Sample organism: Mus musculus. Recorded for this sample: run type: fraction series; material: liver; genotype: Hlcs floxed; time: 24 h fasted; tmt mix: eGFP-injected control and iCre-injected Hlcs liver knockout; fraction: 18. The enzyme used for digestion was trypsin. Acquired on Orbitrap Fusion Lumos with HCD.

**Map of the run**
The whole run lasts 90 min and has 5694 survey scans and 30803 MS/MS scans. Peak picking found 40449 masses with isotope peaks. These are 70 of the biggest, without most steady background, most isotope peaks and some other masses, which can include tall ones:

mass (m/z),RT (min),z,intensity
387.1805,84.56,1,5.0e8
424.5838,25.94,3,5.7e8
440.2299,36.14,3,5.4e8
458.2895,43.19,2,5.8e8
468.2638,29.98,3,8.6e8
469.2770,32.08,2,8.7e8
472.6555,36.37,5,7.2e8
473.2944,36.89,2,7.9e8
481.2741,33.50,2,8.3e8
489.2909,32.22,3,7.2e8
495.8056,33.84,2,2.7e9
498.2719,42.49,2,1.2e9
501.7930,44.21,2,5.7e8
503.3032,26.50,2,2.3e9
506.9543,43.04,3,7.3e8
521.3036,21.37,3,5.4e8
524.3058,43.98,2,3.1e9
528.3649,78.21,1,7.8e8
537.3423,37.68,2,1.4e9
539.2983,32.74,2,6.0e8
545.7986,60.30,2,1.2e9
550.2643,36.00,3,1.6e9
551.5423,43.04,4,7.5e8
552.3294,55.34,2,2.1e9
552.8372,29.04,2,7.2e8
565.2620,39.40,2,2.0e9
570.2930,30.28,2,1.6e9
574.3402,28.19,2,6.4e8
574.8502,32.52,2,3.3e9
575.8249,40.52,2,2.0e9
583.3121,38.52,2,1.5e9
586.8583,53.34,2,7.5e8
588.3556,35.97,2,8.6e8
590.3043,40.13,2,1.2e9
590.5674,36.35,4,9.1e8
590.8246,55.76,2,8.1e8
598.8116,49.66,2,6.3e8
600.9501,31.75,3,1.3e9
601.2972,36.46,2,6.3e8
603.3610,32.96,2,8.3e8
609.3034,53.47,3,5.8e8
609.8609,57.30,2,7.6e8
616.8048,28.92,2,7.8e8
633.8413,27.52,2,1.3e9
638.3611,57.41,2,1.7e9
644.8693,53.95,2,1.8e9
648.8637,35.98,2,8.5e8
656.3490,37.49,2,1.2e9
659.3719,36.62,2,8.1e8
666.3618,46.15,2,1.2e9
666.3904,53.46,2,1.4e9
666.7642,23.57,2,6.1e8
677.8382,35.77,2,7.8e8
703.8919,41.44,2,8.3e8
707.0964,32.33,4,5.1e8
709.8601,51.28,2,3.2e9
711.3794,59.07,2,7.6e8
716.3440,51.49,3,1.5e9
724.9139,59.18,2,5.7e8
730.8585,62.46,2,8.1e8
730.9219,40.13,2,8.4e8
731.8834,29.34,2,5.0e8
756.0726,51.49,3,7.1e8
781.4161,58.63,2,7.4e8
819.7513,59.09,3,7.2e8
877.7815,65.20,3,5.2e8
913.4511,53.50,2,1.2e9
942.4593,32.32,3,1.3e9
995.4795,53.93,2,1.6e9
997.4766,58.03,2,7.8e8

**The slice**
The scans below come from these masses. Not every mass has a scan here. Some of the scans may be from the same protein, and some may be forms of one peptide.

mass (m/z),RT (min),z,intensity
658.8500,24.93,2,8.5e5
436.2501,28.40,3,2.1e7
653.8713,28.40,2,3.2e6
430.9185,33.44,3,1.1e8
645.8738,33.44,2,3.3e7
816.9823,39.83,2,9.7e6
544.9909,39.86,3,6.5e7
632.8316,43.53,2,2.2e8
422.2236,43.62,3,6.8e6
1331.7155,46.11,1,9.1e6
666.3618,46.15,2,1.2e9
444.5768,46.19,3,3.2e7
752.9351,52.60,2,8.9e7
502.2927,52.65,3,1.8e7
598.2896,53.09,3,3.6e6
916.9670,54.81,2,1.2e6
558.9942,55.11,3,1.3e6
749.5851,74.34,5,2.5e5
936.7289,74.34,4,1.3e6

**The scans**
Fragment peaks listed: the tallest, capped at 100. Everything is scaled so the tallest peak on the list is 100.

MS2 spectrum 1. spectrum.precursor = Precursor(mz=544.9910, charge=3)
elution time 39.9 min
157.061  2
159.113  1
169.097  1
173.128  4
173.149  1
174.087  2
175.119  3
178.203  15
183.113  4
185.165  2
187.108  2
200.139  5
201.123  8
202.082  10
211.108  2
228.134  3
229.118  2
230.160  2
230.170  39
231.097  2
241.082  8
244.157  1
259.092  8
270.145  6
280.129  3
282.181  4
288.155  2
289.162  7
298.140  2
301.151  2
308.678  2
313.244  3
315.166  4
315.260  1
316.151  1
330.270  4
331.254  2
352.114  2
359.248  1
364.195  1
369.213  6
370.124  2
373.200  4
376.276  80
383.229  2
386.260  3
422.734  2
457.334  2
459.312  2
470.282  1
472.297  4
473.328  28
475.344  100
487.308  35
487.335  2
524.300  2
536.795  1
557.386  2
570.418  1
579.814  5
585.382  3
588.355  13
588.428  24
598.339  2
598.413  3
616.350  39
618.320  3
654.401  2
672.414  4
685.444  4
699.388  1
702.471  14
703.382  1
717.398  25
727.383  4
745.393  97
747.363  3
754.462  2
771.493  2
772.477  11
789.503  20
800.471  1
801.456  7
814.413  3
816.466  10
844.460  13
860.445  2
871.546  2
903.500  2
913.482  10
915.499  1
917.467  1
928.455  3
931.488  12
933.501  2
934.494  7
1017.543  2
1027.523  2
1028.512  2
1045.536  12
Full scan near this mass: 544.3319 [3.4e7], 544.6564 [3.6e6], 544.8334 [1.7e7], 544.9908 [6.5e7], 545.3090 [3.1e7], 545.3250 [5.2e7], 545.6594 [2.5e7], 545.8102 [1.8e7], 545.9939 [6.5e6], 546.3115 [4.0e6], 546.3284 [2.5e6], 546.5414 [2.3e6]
Interpreted peaks: 376.276 = y1 | 475.344 = y2 | 588.428 = y3 | 702.471 = y4 | 789.503 = y5 | 487.308 = b2 | 244.157 = b2++ | 616.350 = b3 | 308.678 = b3++ | 745.393 = b4 | 373.200 = b4++ | 844.460 = b5 | 422.734 = b5++ | 931.488 = b6 | 1045.536 = b7 | 579.814 = b8++ | 359.248 = y1-NH3 | 457.334 = y2-H2O | 570.418 = y3-H2O | 685.444 = y4-NH3 | 771.493 = y5-H2O | 772.477 = y5-NH3 | 871.546 = y6-NH3 | 470.282 = b2-NH3 | 598.339 = b3-H2O | 727.383 = b4-H2O | 364.195 = b4-H2O++ | 913.482 = b6-H2O | 1027.523 = b7-H2O | 1028.512 = b7-NH3 | 330.270 = a1 | 459.312 = a2 | 588.355 = a3 | 717.398 = a4 | 816.466 = a5 | 903.500 = a6 | 1017.543 = a7 | 159.113 = int. VS-CO | 169.097 = int. VS-H2O | 174.087 = int. SN-CO | 187.108 = int. VS | 200.139 = int. NL-CO | 201.123 = int. EV-CO | 202.082 = int. SN | 211.108 = int. EV-H2O | 228.134 = int. NL | 229.118 = int. EV | 231.097 = int. EE-CO | 241.082 = int. EE-H2O | 259.092 = int. EE | 298.140 = int. EVS-H2O | 301.151 = int. VSN | 315.166 = int. SNL | 316.151 = int. EVS | 230.170 = intact tag
Sequence: K(tmt)EEEVSNLVK(tmt)
Est. probability: 0.90
Also possible: -
From: Peroxisomal trans-2-enoyl-CoA reductase (Pecr, Q99MZ7)

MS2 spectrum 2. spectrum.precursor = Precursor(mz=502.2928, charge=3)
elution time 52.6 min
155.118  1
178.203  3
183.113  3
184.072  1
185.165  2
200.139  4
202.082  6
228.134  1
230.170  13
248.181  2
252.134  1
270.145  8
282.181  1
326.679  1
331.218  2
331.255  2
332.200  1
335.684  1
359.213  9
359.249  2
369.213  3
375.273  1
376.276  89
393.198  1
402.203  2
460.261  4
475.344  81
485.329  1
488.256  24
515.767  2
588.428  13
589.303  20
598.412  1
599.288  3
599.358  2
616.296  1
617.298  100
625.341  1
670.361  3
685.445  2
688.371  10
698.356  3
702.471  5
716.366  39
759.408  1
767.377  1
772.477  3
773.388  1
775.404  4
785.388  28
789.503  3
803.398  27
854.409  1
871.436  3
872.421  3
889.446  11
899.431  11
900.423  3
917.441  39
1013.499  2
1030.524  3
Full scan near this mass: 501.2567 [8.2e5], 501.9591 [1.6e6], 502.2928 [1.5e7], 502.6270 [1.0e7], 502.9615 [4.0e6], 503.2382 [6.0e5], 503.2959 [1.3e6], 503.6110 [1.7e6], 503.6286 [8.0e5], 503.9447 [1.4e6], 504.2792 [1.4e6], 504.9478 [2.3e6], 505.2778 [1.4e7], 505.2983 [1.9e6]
Against scan 1, this peptide measures about 128.09 Da lighter. The peaks in common include that scan's y1, y2, y3, y4 and y5. Moved by the same mass: that scan's b2 to 359.213 (b1 here), b3 to 488.256 (b2 here), b4 to 617.298 (b3 here), b5 to 716.366 (b4 here), b6 to 803.398 (b5 here).
Interpreted peaks: 376.276 = y1 | 475.344 = y2 | 588.428 = y3 | 702.471 = y4 | 789.503 = y5 | 359.213 = b1 | 488.256 = b2 | 617.298 = b3 | 716.366 = b4 | 803.398 = b5 | 917.441 = b6 | 1030.524 = b7 | 359.249 = y1-NH3 | 685.445 = y4-NH3 | 772.477 = y5-NH3 | 599.288 = b3-H2O | 698.356 = b4-H2O | 785.388 = b5-H2O | 899.431 = b6-H2O | 900.423 = b6-NH3 | 1013.499 = b7-NH3 | 331.218 = a1 | 460.261 = a2 | 589.303 = a3 | 688.371 = a4 | 775.404 = a5 | 889.446 = a6 | 184.072 = int. SN-H2O | 200.139 = int. NL-CO | 202.082 = int. SN | 228.134 = int. NL | 230.170 = intact tag
Sequence: (tmt)-EEEVSNLVK(tmt)
Est. probability: 0.99
Also possible: -
From: Peroxisomal trans-2-enoyl-CoA reductase (Pecr, Q99MZ7)

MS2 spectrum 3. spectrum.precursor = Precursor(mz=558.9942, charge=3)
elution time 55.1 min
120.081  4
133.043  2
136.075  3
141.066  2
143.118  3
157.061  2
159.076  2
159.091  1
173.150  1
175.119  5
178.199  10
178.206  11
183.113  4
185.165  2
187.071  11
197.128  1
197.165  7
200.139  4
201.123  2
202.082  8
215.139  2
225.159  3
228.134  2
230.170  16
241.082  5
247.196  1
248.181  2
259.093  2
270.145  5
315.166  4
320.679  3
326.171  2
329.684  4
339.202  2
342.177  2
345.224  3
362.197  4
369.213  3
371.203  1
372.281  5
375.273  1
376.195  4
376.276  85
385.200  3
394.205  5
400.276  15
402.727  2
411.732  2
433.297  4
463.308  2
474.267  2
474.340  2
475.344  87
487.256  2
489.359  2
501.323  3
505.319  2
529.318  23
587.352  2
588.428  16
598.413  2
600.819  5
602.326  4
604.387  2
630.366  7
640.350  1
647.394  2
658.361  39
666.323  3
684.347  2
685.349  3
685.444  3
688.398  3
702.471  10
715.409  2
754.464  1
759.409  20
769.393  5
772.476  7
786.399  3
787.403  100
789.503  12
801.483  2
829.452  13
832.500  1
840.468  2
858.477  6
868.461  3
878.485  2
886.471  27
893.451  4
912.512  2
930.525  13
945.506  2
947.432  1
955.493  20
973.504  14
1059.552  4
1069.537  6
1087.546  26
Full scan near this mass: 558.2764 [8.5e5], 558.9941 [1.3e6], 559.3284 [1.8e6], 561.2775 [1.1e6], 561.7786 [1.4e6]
Relative to scan 1, the neutral mass is about 42.01 Da heavier. Recurring here: that scan's y1, y2, y3, y4 and y5. Shifted by that mass, divided by the ion's charge: that scan's b2 to 529.318, b3 to 658.361, b3++ to 329.684, b4 to 787.403, b4++ to 394.205.
Interpreted peaks: 376.276 = y1 | 475.344 = y2 | 588.428 = y3 | 702.471 = y4 | 789.503 = y5 | 400.276 = b1 | 529.318 = b2 | 658.361 = b3 | 329.684 = b3++ | 787.403 = b4 | 394.205 = b4++ | 886.471 = b5 | 973.504 = b6 | 487.256 = b6++ | 1087.546 = b7 | 600.819 = b8++ | 685.444 = y4-NH3 | 772.476 = y5-NH3 | 640.350 = b3-H2O | 320.679 = b3-H2O++ | 769.393 = b4-H2O | 385.200 = b4-H2O++ | 868.461 = b5-H2O | 955.493 = b6-H2O | 1069.537 = b7-H2O | 372.281 = a1 | 501.323 = a2 | 630.366 = a3 | 759.409 = a4 | 858.477 = a5 | 945.506 = a6 | 1059.552 = a7 | 200.139 = int. NL-CO | 202.082 = int. SN | 228.134 = int. NL | 241.082 = int. EE-H2O | 259.093 = int. EE | 315.166 = int. SNL | 143.118 = imm. K(ac) | 230.170 = intact tag
Sequence: (tmt)-K(ac)EEEVSNLVK(tmt)
Est. probability: 0.90
Also possible: -
From: Peroxisomal trans-2-enoyl-CoA reductase (Pecr, Q99MZ7)

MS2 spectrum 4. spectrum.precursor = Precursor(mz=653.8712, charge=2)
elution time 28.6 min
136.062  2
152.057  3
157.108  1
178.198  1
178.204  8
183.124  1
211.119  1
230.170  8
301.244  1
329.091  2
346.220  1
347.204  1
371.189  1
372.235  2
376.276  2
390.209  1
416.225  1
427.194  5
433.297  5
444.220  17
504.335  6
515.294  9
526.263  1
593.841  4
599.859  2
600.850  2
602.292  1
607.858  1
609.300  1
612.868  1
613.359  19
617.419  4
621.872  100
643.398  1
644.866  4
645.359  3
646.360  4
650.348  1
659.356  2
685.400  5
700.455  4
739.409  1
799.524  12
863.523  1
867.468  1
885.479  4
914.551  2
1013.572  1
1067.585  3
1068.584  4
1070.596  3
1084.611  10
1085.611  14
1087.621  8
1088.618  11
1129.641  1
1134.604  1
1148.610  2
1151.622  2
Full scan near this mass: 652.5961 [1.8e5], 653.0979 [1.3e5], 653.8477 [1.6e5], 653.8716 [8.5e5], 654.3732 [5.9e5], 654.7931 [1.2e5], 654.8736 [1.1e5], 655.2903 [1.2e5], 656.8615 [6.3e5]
Interpreted peaks: 376.276 = y1 | 433.297 = y2 | 504.335 = y3 | 617.419 = y4 | 863.523 = y6 | 444.220 = b4 | 700.455 = y5-CH4SO | 799.524 = y6-CH4SO | 914.551 = y7-CH4SO | 211.119 = b2-NH3 | 427.194 = b4-NH3 | 526.263 = b5-NH3 | 739.409 = b7-CH4SO | 867.468 = b9-CH4SO | 416.225 = a4 | 621.872 = precursor-CH4SO++ | 644.866 = precursor-H2O++ | 645.359 = precursor-NH3++ | 230.170 = intact tag
Sequence: RATDVM(ox)IAGK(tmt)
Est. probability: 0.99
Also possible: -
From: Adenosylhomocysteinase (Ahcy, P50247)

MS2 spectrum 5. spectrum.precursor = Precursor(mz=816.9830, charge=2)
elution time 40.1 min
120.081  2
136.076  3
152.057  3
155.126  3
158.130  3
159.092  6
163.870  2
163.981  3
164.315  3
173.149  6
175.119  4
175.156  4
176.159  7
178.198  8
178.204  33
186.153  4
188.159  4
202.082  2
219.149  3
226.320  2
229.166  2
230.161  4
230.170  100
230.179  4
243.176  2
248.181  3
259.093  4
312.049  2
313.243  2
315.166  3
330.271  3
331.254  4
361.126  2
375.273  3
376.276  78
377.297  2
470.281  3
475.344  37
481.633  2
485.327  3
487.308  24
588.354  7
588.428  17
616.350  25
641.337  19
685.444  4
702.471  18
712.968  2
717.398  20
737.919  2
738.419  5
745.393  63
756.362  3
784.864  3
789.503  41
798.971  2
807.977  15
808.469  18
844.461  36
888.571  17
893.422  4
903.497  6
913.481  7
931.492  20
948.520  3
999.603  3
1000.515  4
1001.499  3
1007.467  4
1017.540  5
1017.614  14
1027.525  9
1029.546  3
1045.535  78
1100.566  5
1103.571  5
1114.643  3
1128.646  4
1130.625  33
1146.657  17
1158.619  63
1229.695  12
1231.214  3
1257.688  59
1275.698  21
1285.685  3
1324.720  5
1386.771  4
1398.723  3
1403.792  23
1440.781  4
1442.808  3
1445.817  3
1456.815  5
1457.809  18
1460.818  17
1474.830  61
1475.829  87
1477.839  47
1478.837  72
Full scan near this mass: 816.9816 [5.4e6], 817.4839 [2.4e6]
The same neutral mass as scan 1, at another charge and at about the same time. The peaks in common include that scan's b5, b6, b7, y1, y2, y3, y4 and y5.
Interpreted peaks: 376.276 = y1 | 475.344 = y2 | 588.428 = y3 | 702.471 = y4 | 789.503 = y5 | 888.571 = y6 | 1017.614 = y7 | 1146.657 = y8 | 1275.698 = y9 | 487.308 = b2 | 616.350 = b3 | 745.393 = b4 | 844.461 = b5 | 931.492 = b6 | 1045.535 = b7 | 1158.619 = b8 | 1257.688 = b9 | 685.444 = y4-NH3 | 999.603 = y7-H2O | 1128.646 = y8-H2O | 470.281 = b2-NH3 | 913.481 = b6-H2O | 1027.525 = b7-H2O | 330.271 = a1 | 588.354 = a3 | 717.398 = a4 | 903.497 = a6 | 1017.540 = a7 | 1130.625 = a8 | 1229.695 = a9 | 807.977 = precursor-H2O++ | 808.469 = precursor-NH3++ | 202.082 = int. SN | 259.093 = int. EE | 315.166 = int. SNL | 230.170 = intact tag
Sequence: K(tmt)EEEVSNLVK(tmt)
Est. probability: 0.95
Also possible: (tmt)-KEEEVSNLVK(tmt) (0.05)
From: Peroxisomal trans-2-enoyl-CoA reductase (Pecr, Q99MZ7)

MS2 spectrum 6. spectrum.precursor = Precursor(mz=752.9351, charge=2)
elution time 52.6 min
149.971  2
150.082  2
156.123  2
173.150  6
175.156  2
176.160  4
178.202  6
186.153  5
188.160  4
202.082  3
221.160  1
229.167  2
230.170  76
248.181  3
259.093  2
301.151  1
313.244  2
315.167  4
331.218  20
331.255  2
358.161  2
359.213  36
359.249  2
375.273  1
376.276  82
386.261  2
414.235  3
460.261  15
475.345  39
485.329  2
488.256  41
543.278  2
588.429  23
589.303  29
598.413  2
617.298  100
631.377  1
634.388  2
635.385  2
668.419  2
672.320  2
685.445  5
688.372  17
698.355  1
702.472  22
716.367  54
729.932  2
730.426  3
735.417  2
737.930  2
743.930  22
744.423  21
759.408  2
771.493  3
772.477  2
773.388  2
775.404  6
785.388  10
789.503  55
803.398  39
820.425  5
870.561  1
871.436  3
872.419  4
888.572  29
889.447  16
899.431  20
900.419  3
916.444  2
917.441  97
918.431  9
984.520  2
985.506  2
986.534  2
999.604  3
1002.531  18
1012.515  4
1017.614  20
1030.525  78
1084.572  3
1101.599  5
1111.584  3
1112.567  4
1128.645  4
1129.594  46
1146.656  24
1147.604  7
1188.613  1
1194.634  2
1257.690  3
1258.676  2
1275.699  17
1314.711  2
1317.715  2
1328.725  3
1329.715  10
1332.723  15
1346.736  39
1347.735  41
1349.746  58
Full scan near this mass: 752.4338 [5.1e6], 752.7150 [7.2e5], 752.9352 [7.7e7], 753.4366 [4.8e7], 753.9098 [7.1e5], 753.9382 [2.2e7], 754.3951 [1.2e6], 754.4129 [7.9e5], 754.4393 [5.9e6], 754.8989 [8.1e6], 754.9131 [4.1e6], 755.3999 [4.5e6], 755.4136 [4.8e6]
Same neutral mass as scan 2, at another charge and at about the same time. The peaks in common include that scan's b5, b6, b7, y1, y2, y3, y4 and y5.
Interpreted peaks: 376.276 = y1 | 475.345 = y2 | 588.429 = y3 | 702.472 = y4 | 789.503 = y5 | 888.572 = y6 | 1017.614 = y7 | 1146.656 = y8 | 359.213 = b1 | 488.256 = b2 | 617.298 = b3 | 716.367 = b4 | 803.398 = b5 | 917.441 = b6 | 1030.525 = b7 | 1129.594 = b8 | 359.249 = y1-NH3 | 685.445 = y4-NH3 | 771.493 = y5-H2O | 772.477 = y5-NH3 | 870.561 = y6-H2O | 999.604 = y7-H2O | 1128.645 = y8-H2O | 698.355 = b4-H2O | 785.388 = b5-H2O | 899.431 = b6-H2O | 900.419 = b6-NH3 | 1012.515 = b7-H2O | 1111.584 = b8-H2O | 1112.567 = b8-NH3 | 331.218 = a1 | 460.261 = a2 | 589.303 = a3 | 688.372 = a4 | 775.404 = a5 | 889.447 = a6 | 1002.531 = a7 | 1101.599 = a8 | 743.930 = precursor-H2O++ | 744.423 = precursor-NH3++ | 202.082 = int. SN | 259.093 = int. EE | 301.151 = int. VSN | 315.167 = int. SNL | 358.161 = int. EEV | 414.235 = int. VSNL | 230.170 = intact tag
Sequence: (tmt)-EEEVSNLVK(tmt)
Est. probability: 0.99
Also possible: -
From: Peroxisomal trans-2-enoyl-CoA reductase (Pecr, Q99MZ7)

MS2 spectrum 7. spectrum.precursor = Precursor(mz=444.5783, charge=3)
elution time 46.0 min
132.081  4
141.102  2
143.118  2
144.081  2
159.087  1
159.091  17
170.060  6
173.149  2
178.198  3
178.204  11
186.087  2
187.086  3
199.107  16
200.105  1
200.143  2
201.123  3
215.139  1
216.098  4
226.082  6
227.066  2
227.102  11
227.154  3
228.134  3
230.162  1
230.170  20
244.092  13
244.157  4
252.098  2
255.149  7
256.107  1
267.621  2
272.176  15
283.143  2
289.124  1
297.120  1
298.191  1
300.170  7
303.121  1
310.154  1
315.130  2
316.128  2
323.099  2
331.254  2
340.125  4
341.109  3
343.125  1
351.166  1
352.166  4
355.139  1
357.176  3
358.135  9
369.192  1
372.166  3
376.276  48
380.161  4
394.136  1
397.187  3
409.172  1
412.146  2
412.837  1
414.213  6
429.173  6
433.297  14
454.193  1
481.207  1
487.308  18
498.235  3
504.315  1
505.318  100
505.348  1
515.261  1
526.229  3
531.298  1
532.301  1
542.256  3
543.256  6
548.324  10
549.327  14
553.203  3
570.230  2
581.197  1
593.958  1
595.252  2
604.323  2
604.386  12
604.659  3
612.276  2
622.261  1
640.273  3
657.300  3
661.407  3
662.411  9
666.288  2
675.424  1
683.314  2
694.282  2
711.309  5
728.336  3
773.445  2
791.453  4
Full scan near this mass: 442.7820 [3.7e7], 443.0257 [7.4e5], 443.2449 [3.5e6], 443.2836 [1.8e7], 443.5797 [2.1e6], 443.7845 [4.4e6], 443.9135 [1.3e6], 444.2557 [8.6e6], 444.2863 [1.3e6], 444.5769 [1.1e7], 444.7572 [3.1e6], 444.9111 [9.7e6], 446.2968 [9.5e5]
Interpreted peaks: 376.276 = y1 | 505.318 = y2 | 604.386 = y3 | 675.424 = y4 | 300.170 = b2 | 414.213 = b3 | 543.256 = b4 | 657.300 = b5 | 728.336 = b6 | 487.308 = y2-H2O | 244.157 = y2-H2O++ | 397.187 = b3-NH3 | 526.229 = b4-NH3 | 640.273 = b5-NH3 | 711.309 = b6-NH3 | 272.176 = a2 | 515.261 = a4 | 186.087 = int. NA | 216.098 = int. NE-CO | 226.082 = int. NE-H2O | 228.134 = int. LN | 244.092 = int. NE | 297.120 = int. ENA-H2O | 315.130 = int. ENA | 340.125 = int. NEN-H2O | 357.176 = int. LNE | 358.135 = int. NEN | 429.173 = int. NENA | 159.091 = imm. W | 230.170 = intact tag
Sequence: WLNENAVEK(tmt)
Est. probability: 0.99
Also possible: -
From: Adenosylhomocysteinase (Ahcy, P50247)

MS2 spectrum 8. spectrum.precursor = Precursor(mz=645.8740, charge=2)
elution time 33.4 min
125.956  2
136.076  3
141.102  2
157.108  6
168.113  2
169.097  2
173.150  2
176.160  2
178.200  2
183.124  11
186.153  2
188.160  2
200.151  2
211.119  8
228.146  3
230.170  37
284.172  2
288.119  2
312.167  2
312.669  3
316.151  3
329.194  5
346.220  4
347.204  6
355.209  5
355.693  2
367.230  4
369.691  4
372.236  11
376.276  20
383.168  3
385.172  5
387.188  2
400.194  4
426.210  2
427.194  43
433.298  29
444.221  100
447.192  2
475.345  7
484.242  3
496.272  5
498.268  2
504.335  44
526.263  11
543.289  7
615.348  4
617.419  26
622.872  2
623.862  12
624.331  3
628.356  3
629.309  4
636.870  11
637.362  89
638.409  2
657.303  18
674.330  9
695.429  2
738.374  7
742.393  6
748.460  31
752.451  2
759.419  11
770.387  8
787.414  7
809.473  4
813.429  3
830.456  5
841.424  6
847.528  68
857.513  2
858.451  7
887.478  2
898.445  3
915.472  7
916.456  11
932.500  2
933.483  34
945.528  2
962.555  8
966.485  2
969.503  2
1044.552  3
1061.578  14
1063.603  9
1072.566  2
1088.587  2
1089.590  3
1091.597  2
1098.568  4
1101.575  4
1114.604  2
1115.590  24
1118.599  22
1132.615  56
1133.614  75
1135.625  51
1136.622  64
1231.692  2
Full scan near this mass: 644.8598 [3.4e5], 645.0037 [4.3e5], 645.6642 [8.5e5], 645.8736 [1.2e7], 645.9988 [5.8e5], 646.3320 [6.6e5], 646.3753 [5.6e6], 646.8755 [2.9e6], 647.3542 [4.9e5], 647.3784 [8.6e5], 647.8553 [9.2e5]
Against scan 4, this peptide measures about 15.99 Da lighter. The peaks in common include scan 4's b4, y1, y2, y3 and y4. Shifted by that mass: scan 4's y6 to 847.528.
Interpreted peaks: 376.276 = y1 | 433.298 = y2 | 504.335 = y3 | 617.419 = y4 | 748.460 = y5 | 847.528 = y6 | 962.555 = y7 | 1063.603 = y8 | 228.146 = b2 | 329.194 = b3 | 444.221 = b4 | 543.289 = b5 | 674.330 = b6 | 787.414 = b7 | 858.451 = b8 | 915.472 = b9 | 945.528 = y7-NH3 | 211.119 = b2-NH3 | 312.167 = b3-NH3 | 426.210 = b4-H2O | 427.194 = b4-NH3 | 526.263 = b5-NH3 | 657.303 = b6-NH3 | 770.387 = b7-NH3 | 841.424 = b8-NH3 | 898.445 = b9-NH3 | 200.151 = a2 | 759.419 = a7 | 830.456 = a8 | 887.478 = a9 | 636.870 = precursor-H2O++ | 637.362 = precursor-NH3++ | 288.119 = int. ATD | 316.151 = int. TDV | 387.188 = int. ATDV | 447.192 = int. TDVM | 230.170 = intact tag
Sequence: RATDVMIAGK(tmt)
Est. probability: 0.99
Also possible: -
From: Adenosylhomocysteinase (Ahcy, P50247)

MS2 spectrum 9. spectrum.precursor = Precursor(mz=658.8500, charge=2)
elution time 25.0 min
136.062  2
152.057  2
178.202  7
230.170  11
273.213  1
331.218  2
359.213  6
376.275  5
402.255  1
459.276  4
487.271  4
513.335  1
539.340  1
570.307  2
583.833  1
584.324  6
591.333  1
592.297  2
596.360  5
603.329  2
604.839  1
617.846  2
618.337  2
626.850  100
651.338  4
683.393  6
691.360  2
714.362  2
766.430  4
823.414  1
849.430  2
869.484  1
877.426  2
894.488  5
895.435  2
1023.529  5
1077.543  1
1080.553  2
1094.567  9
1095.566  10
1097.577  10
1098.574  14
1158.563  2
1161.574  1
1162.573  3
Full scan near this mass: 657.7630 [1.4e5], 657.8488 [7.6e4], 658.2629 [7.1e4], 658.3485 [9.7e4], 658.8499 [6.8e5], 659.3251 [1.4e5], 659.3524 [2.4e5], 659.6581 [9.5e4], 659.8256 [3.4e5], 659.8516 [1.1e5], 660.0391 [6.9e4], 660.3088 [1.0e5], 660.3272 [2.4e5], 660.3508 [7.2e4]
Interpreted peaks: 376.275 = y1 | 539.340 = y2 | 596.360 = y3 | 683.393 = y4 | 359.213 = b1 | 487.271 = b2 | 766.430 = y5-CH4SO | 894.488 = y6-CH4SO | 570.307 = b3-CH4SO | 714.362 = b5-CH4SO | 877.426 = b6-CH4SO | 331.218 = a1 | 459.276 = a2 | 626.850 = precursor-CH4SO++ | 230.170 = intact tag
Sequence: (tmt)-EQM(ox)SGYK(tmt)
Est. probability: 0.90
Also possible: -
From: Serine/threonine-protein kinase TAO3 (Taok3, Q8BYC6) (or a close relative)

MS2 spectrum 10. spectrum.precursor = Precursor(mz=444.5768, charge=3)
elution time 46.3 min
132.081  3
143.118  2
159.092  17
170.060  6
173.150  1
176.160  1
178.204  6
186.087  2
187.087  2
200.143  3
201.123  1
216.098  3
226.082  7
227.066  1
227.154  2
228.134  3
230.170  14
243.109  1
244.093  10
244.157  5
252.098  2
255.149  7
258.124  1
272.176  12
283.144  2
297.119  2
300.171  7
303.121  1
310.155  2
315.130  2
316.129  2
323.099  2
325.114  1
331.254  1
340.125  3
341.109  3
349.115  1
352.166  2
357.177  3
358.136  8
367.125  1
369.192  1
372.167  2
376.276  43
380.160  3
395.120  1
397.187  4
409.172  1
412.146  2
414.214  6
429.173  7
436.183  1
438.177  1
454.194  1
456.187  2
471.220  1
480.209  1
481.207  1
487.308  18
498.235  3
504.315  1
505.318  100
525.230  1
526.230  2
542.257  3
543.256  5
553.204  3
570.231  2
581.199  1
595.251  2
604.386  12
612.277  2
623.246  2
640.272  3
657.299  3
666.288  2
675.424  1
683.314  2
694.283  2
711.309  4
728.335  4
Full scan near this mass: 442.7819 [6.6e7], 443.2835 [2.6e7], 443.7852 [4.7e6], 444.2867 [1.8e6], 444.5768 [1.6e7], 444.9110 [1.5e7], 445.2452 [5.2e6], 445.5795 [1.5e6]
Same precursor as scan 7 and at about the same time. The peaks in common include scan 7's b3, b4, b5, b6, y1, y2, y3 and y4.
Interpreted peaks: 376.276 = y1 | 505.318 = y2 | 604.386 = y3 | 675.424 = y4 | 300.171 = b2 | 414.214 = b3 | 543.256 = b4 | 657.299 = b5 | 728.335 = b6 | 487.308 = y2-H2O | 244.157 = y2-H2O++ | 397.187 = b3-NH3 | 526.230 = b4-NH3 | 640.272 = b5-NH3 | 711.309 = b6-NH3 | 272.176 = a2 | 186.087 = int. NA | 216.098 = int. NE-CO | 226.082 = int. NE-H2O | 228.134 = int. LN | 244.093 = int. NE | 297.119 = int. ENA-H2O | 315.130 = int. ENA | 340.125 = int. NEN-H2O | 357.177 = int. LNE | 358.136 = int. NEN | 429.173 = int. NENA | 471.220 = int. LNEN | 159.092 = imm. W | 230.170 = intact tag
Sequence: WLNENAVEK(tmt)
Est. probability: 0.99
Also possible: -
From: Adenosylhomocysteinase (Ahcy, P50247)

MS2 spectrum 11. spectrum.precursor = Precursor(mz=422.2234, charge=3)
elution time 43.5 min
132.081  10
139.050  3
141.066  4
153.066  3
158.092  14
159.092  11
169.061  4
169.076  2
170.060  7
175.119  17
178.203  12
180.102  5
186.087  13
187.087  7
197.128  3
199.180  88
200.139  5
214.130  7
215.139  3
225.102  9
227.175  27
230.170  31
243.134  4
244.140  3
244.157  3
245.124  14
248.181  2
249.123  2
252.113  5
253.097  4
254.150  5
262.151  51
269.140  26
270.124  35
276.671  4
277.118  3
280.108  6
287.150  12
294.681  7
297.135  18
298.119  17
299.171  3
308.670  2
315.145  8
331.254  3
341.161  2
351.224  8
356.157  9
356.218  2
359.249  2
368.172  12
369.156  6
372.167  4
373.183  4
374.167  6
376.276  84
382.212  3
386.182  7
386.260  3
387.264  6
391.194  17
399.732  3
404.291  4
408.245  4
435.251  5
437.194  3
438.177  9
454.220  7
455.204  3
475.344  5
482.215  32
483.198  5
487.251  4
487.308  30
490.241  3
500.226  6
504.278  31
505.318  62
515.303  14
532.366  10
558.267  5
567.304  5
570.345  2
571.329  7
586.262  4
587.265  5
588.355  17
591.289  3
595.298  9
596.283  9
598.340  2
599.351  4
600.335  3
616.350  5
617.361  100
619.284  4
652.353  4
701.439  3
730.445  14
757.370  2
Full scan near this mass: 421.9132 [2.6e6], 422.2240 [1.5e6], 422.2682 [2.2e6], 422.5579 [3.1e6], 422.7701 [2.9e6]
Interpreted peaks: 376.276 = y1 | 505.318 = y2 | 652.353 = y3 | 315.145 = b2 | 386.182 = b3 | 500.226 = b4 | 359.249 = y1-NH3 | 487.308 = y2-H2O | 244.157 = y2-H2O++ | 588.355 = y3-CH4SO | 701.439 = y4-CH4SO | 297.135 = b2-H2O | 298.119 = b2-NH3 | 368.172 = b3-H2O | 369.156 = b3-NH3 | 482.215 = b4-H2O | 483.198 = b4-NH3 | 595.298 = b5-H2O | 596.283 = b5-NH3 | 287.150 = a2 | 299.171 = int. ANL | 372.167 = int. WAN | 159.092 = imm. W | 230.170 = intact tag
Sequence: QWANLM(ox)EK(tmt)
Est. probability: 0.99
Also possible: -
From: Apolipoprotein E (Apoe, P08226)

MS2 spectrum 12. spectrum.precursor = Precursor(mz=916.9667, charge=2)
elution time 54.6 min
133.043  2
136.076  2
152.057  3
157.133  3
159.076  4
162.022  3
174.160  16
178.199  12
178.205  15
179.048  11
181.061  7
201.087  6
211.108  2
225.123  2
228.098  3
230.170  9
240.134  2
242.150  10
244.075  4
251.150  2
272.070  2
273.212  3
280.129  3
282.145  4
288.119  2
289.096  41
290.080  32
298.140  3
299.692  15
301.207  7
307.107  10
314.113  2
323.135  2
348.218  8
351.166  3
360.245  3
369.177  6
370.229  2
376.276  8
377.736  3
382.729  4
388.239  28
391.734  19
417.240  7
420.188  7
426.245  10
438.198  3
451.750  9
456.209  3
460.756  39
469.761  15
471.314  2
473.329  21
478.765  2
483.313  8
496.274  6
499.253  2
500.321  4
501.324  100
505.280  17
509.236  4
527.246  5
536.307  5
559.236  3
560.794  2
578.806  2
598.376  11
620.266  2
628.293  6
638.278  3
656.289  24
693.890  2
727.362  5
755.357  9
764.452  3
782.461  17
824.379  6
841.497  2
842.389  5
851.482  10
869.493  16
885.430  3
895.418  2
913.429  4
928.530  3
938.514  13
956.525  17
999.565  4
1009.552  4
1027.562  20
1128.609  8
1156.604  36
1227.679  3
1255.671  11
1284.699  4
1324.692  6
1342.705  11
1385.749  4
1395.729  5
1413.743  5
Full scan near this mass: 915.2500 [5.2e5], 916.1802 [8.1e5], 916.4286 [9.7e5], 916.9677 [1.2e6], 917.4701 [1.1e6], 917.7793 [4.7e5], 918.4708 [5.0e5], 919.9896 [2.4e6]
Interpreted peaks: 179.048 = y1 | 307.107 = y2 | 420.188 = y3 | 301.207 = b1 | 388.239 = b2 | 501.324 = b3 | 598.376 = b4 | 782.461 = b6 | 869.493 = b7 | 956.525 = b8 | 1027.562 = b9 | 1156.604 = b10 | 1255.671 = b11 | 1342.705 = b12 | 1413.743 = b13 | 289.096 = y2-H2O | 290.080 = y2-NH3 | 370.229 = b2-H2O | 483.313 = b3-H2O | 764.452 = b6-H2O | 851.482 = b7-H2O | 938.514 = b8-H2O | 1009.552 = b9-H2O | 1324.692 = b12-H2O | 1395.729 = b13-H2O | 273.212 = a1 | 360.245 = a2 | 473.329 = a3 | 841.497 = a7 | 928.530 = a8 | 999.565 = a9 | 1128.609 = a10 | 1227.679 = a11 | 1385.749 = a13 | 159.076 = int. SA | 201.087 = int. AE | 242.150 = int. IQ | 282.145 = int. PPS | 288.119 = int. SAE | 369.177 = int. PPSS | 456.209 = int. PPSSS | 527.246 = int. PPSSSA | 559.236 = int. PSSSAE | 133.043 = imm. C(cam) | 230.170 = intact tag
Sequence: (tmt)-ASLPPSSSAEVSAIQC(cam)
Est. probability: 0.99
Also possible: -
From: Peroxisomal trans-2-enoyl-CoA reductase (Pecr, Q99MZ7)

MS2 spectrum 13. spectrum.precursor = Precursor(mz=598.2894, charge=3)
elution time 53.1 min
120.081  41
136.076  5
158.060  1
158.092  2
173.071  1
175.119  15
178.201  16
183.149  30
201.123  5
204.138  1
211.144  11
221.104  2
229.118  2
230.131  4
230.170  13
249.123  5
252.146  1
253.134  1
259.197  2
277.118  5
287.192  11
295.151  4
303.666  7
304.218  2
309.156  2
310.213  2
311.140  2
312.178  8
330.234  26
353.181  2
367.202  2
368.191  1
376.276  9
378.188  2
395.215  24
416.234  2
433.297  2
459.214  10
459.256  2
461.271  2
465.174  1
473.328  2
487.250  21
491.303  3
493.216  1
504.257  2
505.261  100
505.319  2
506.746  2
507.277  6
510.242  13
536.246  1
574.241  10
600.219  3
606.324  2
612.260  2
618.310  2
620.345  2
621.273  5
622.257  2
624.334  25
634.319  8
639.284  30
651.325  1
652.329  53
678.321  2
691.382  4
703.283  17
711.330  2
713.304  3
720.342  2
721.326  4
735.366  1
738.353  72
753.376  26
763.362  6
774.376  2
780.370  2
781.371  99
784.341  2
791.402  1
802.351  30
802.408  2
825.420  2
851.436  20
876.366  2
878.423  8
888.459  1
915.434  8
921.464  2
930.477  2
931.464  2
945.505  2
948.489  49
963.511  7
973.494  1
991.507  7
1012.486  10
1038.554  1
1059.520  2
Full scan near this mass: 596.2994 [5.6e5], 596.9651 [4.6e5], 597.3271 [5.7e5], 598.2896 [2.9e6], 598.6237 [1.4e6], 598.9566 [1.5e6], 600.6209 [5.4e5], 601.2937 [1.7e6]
Interpreted peaks: 175.119 = y1 | 312.178 = y2 | 459.214 = y3 | 574.241 = y4 | 703.283 = y5 | 802.351 = y6 | 915.434 = y7 | 1012.486 = y8 | 506.746 = y8++ | 287.192 = b1 | 505.261 = b2 | 652.329 = b3 | 781.371 = b4 | 878.423 = b5 | 991.507 = b6 | 158.092 = y1-NH3 | 295.151 = y2-NH3 | 395.215 = y3-CH4SO | 510.242 = y4-CH4SO | 639.284 = y5-CH4SO | 738.353 = y6-CH4SO | 784.341 = y6-H2O | 851.436 = y7-CH4SO | 948.489 = y8-CH4SO | 487.250 = b2-H2O | 634.319 = b3-H2O | 763.362 = b4-H2O | 973.494 = b6-H2O | 259.197 = a1 | 624.334 = a3 | 753.376 = a4 | 963.511 = a6 | 183.149 = int. PI-CO | 201.123 = int. VE-CO | 211.144 = int. PI | 229.118 = int. VE | 249.123 = int. FE-CO | 277.118 = int. FE | 310.213 = int. PIV | 120.081 = imm. F | 230.170 = intact tag
Sequence: (tmt)-GW(diox)FEPIVEDM(ox)HR
Est. probability: 0.90
Also possible: -
From: Apolipoprotein E (Apoe, P08226)

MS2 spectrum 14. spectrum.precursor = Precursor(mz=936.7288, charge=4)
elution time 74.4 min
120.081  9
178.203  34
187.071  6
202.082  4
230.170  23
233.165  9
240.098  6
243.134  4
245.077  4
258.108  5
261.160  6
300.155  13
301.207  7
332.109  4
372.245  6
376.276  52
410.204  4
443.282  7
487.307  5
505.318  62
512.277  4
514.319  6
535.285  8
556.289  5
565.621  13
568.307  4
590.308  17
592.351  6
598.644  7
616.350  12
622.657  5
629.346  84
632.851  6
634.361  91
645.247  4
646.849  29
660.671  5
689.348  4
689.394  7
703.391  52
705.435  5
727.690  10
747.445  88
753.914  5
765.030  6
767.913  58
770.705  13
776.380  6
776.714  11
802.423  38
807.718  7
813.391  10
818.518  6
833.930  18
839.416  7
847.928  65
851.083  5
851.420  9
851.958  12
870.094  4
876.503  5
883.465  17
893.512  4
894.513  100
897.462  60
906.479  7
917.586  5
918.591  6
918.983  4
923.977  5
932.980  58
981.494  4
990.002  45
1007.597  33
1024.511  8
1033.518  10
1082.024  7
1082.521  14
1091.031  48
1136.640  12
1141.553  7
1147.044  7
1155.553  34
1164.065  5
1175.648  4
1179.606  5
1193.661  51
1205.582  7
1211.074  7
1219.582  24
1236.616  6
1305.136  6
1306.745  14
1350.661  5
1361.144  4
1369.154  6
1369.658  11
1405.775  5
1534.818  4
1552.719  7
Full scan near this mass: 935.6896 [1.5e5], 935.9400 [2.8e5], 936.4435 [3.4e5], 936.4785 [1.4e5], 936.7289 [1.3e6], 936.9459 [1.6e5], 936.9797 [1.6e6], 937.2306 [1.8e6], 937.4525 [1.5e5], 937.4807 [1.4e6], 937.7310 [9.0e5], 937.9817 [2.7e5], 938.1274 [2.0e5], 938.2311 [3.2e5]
Interpreted peaks: 376.276 = y1 | 505.318 = y2 | 634.361 = y3 | 747.445 = y4 | 894.513 = y5 | 1007.597 = y6 | 1136.640 = y7 | 1193.661 = y8 | 1306.745 = y9 | 883.465 = y13++ | 301.207 = b1 | 372.245 = b2 | 443.282 = b3 | 514.319 = b4 | 629.346 = b5 | 1179.606 = b9 | 590.308 = b9++ | 646.849 = b10++ | 1405.775 = b11 | 703.391 = b11++ | 1534.818 = b12 | 767.913 = b12++ | 512.277 = b12+++ | 847.928 = b13++ | 565.621 = b13+++ | 897.462 = b14++ | 598.644 = b14+++ | 932.980 = b15++ | 990.002 = b16++ | 1033.518 = b17++ | 689.348 = b17+++ | 1091.031 = b18++ | 727.690 = b18+++ | 1155.553 = b19++ | 770.705 = b19+++ | 1219.582 = b20++ | 813.391 = b20+++ | 851.083 = b21+++ | 870.094 = b22+++ | 1369.154 = b23++ | 487.307 = y2-H2O | 616.350 = y3-H2O | 876.503 = y5-H2O | 1175.648 = y8-H2O | 839.416 = b13-NH3++ | 923.977 = b15-H2O++ | 981.494 = b16-NH3++ | 1024.511 = b17-H2O++ | 1082.024 = b18-H2O++ | 1082.521 = b18-NH3++ | 1147.044 = b19-NH3++ | 1211.074 = b20-NH3++ | 187.071 = int. AD | 202.082 = int. NS | 233.165 = int. LF-CO | 240.098 = int. QE-H2O | 243.134 = int. EL | 245.077 = int. DE | 258.108 = int. QE | 261.160 = int. LF | 300.155 = int. LGE | 332.109 = int. SDE | 120.081 = imm. F | 230.170 = intact tag | 851.420 = b21+++ isotope | 1369.658 = b23++ isotope
Sequence: (tmt)-AAAADHRQELIEC(cam)VANSDEQLGELFLEEK(tmt)
Est. probability: 0.99
Also possible: -
From: Elongation factor G, mitochondrial (Gfm1, Q8K0D5)

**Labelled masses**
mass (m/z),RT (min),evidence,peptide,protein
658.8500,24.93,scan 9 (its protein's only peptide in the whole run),(tmt)-EQM(ox)SGYK(tmt),Taok3 (or a close relative) (rests on one peptide)
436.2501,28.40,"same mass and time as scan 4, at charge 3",RATDVM(ox)IAGK(tmt),Ahcy
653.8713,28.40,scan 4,RATDVM(ox)IAGK(tmt),Ahcy
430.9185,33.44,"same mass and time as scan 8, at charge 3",RATDVMIAGK(tmt),Ahcy
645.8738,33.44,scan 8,RATDVMIAGK(tmt),Ahcy
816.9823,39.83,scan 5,K(tmt)EEEVSNLVK(tmt) (site uncertain),Pecr
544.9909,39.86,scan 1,K(tmt)EEEVSNLVK(tmt),Pecr
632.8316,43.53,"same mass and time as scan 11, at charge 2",QWANLM(ox)EK(tmt),Apoe
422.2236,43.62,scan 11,QWANLM(ox)EK(tmt),Apoe
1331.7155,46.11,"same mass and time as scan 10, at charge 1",WLNENAVEK(tmt),Ahcy
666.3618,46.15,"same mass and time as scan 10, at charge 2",WLNENAVEK(tmt),Ahcy
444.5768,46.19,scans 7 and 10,WLNENAVEK(tmt),Ahcy
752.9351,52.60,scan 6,(tmt)-EEEVSNLVK(tmt),Pecr
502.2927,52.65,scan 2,(tmt)-EEEVSNLVK(tmt),Pecr
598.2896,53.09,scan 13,(tmt)-GW(diox)FEPIVEDM(ox)HR,Apoe
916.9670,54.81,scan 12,(tmt)-ASLPPSSSAEVSAIQC(cam),Pecr
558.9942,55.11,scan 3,(tmt)-K(ac)EEEVSNLVK(tmt),Pecr
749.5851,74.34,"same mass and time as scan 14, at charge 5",(tmt)-AAAADHRQELIEC(cam)VANSDEQLGELFLEEK(tmt),Gfm1
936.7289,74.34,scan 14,(tmt)-AAAADHRQELIEC(cam)VANSDEQLGELFLEEK(tmt),Gfm1

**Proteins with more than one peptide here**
- Scans 1, 2, 3, 5, 6 and 12: 3 peptides of Peroxisomal trans-2-enoyl-CoA reductase (Pecr, Q99MZ7). These scans cover residues 64-79 and 83-92 of its 303 residues.
- Scans 4, 7, 8 and 10: 2 peptides of Adenosylhomocysteinase (Ahcy, P50247). These scans cover residues 205-214 and 310-318 of its 432 residues.
- Scans 11 and 13: 2 peptides of Apolipoprotein E (Apoe, P08226). These scans cover residues 273-292 of its 311 residues.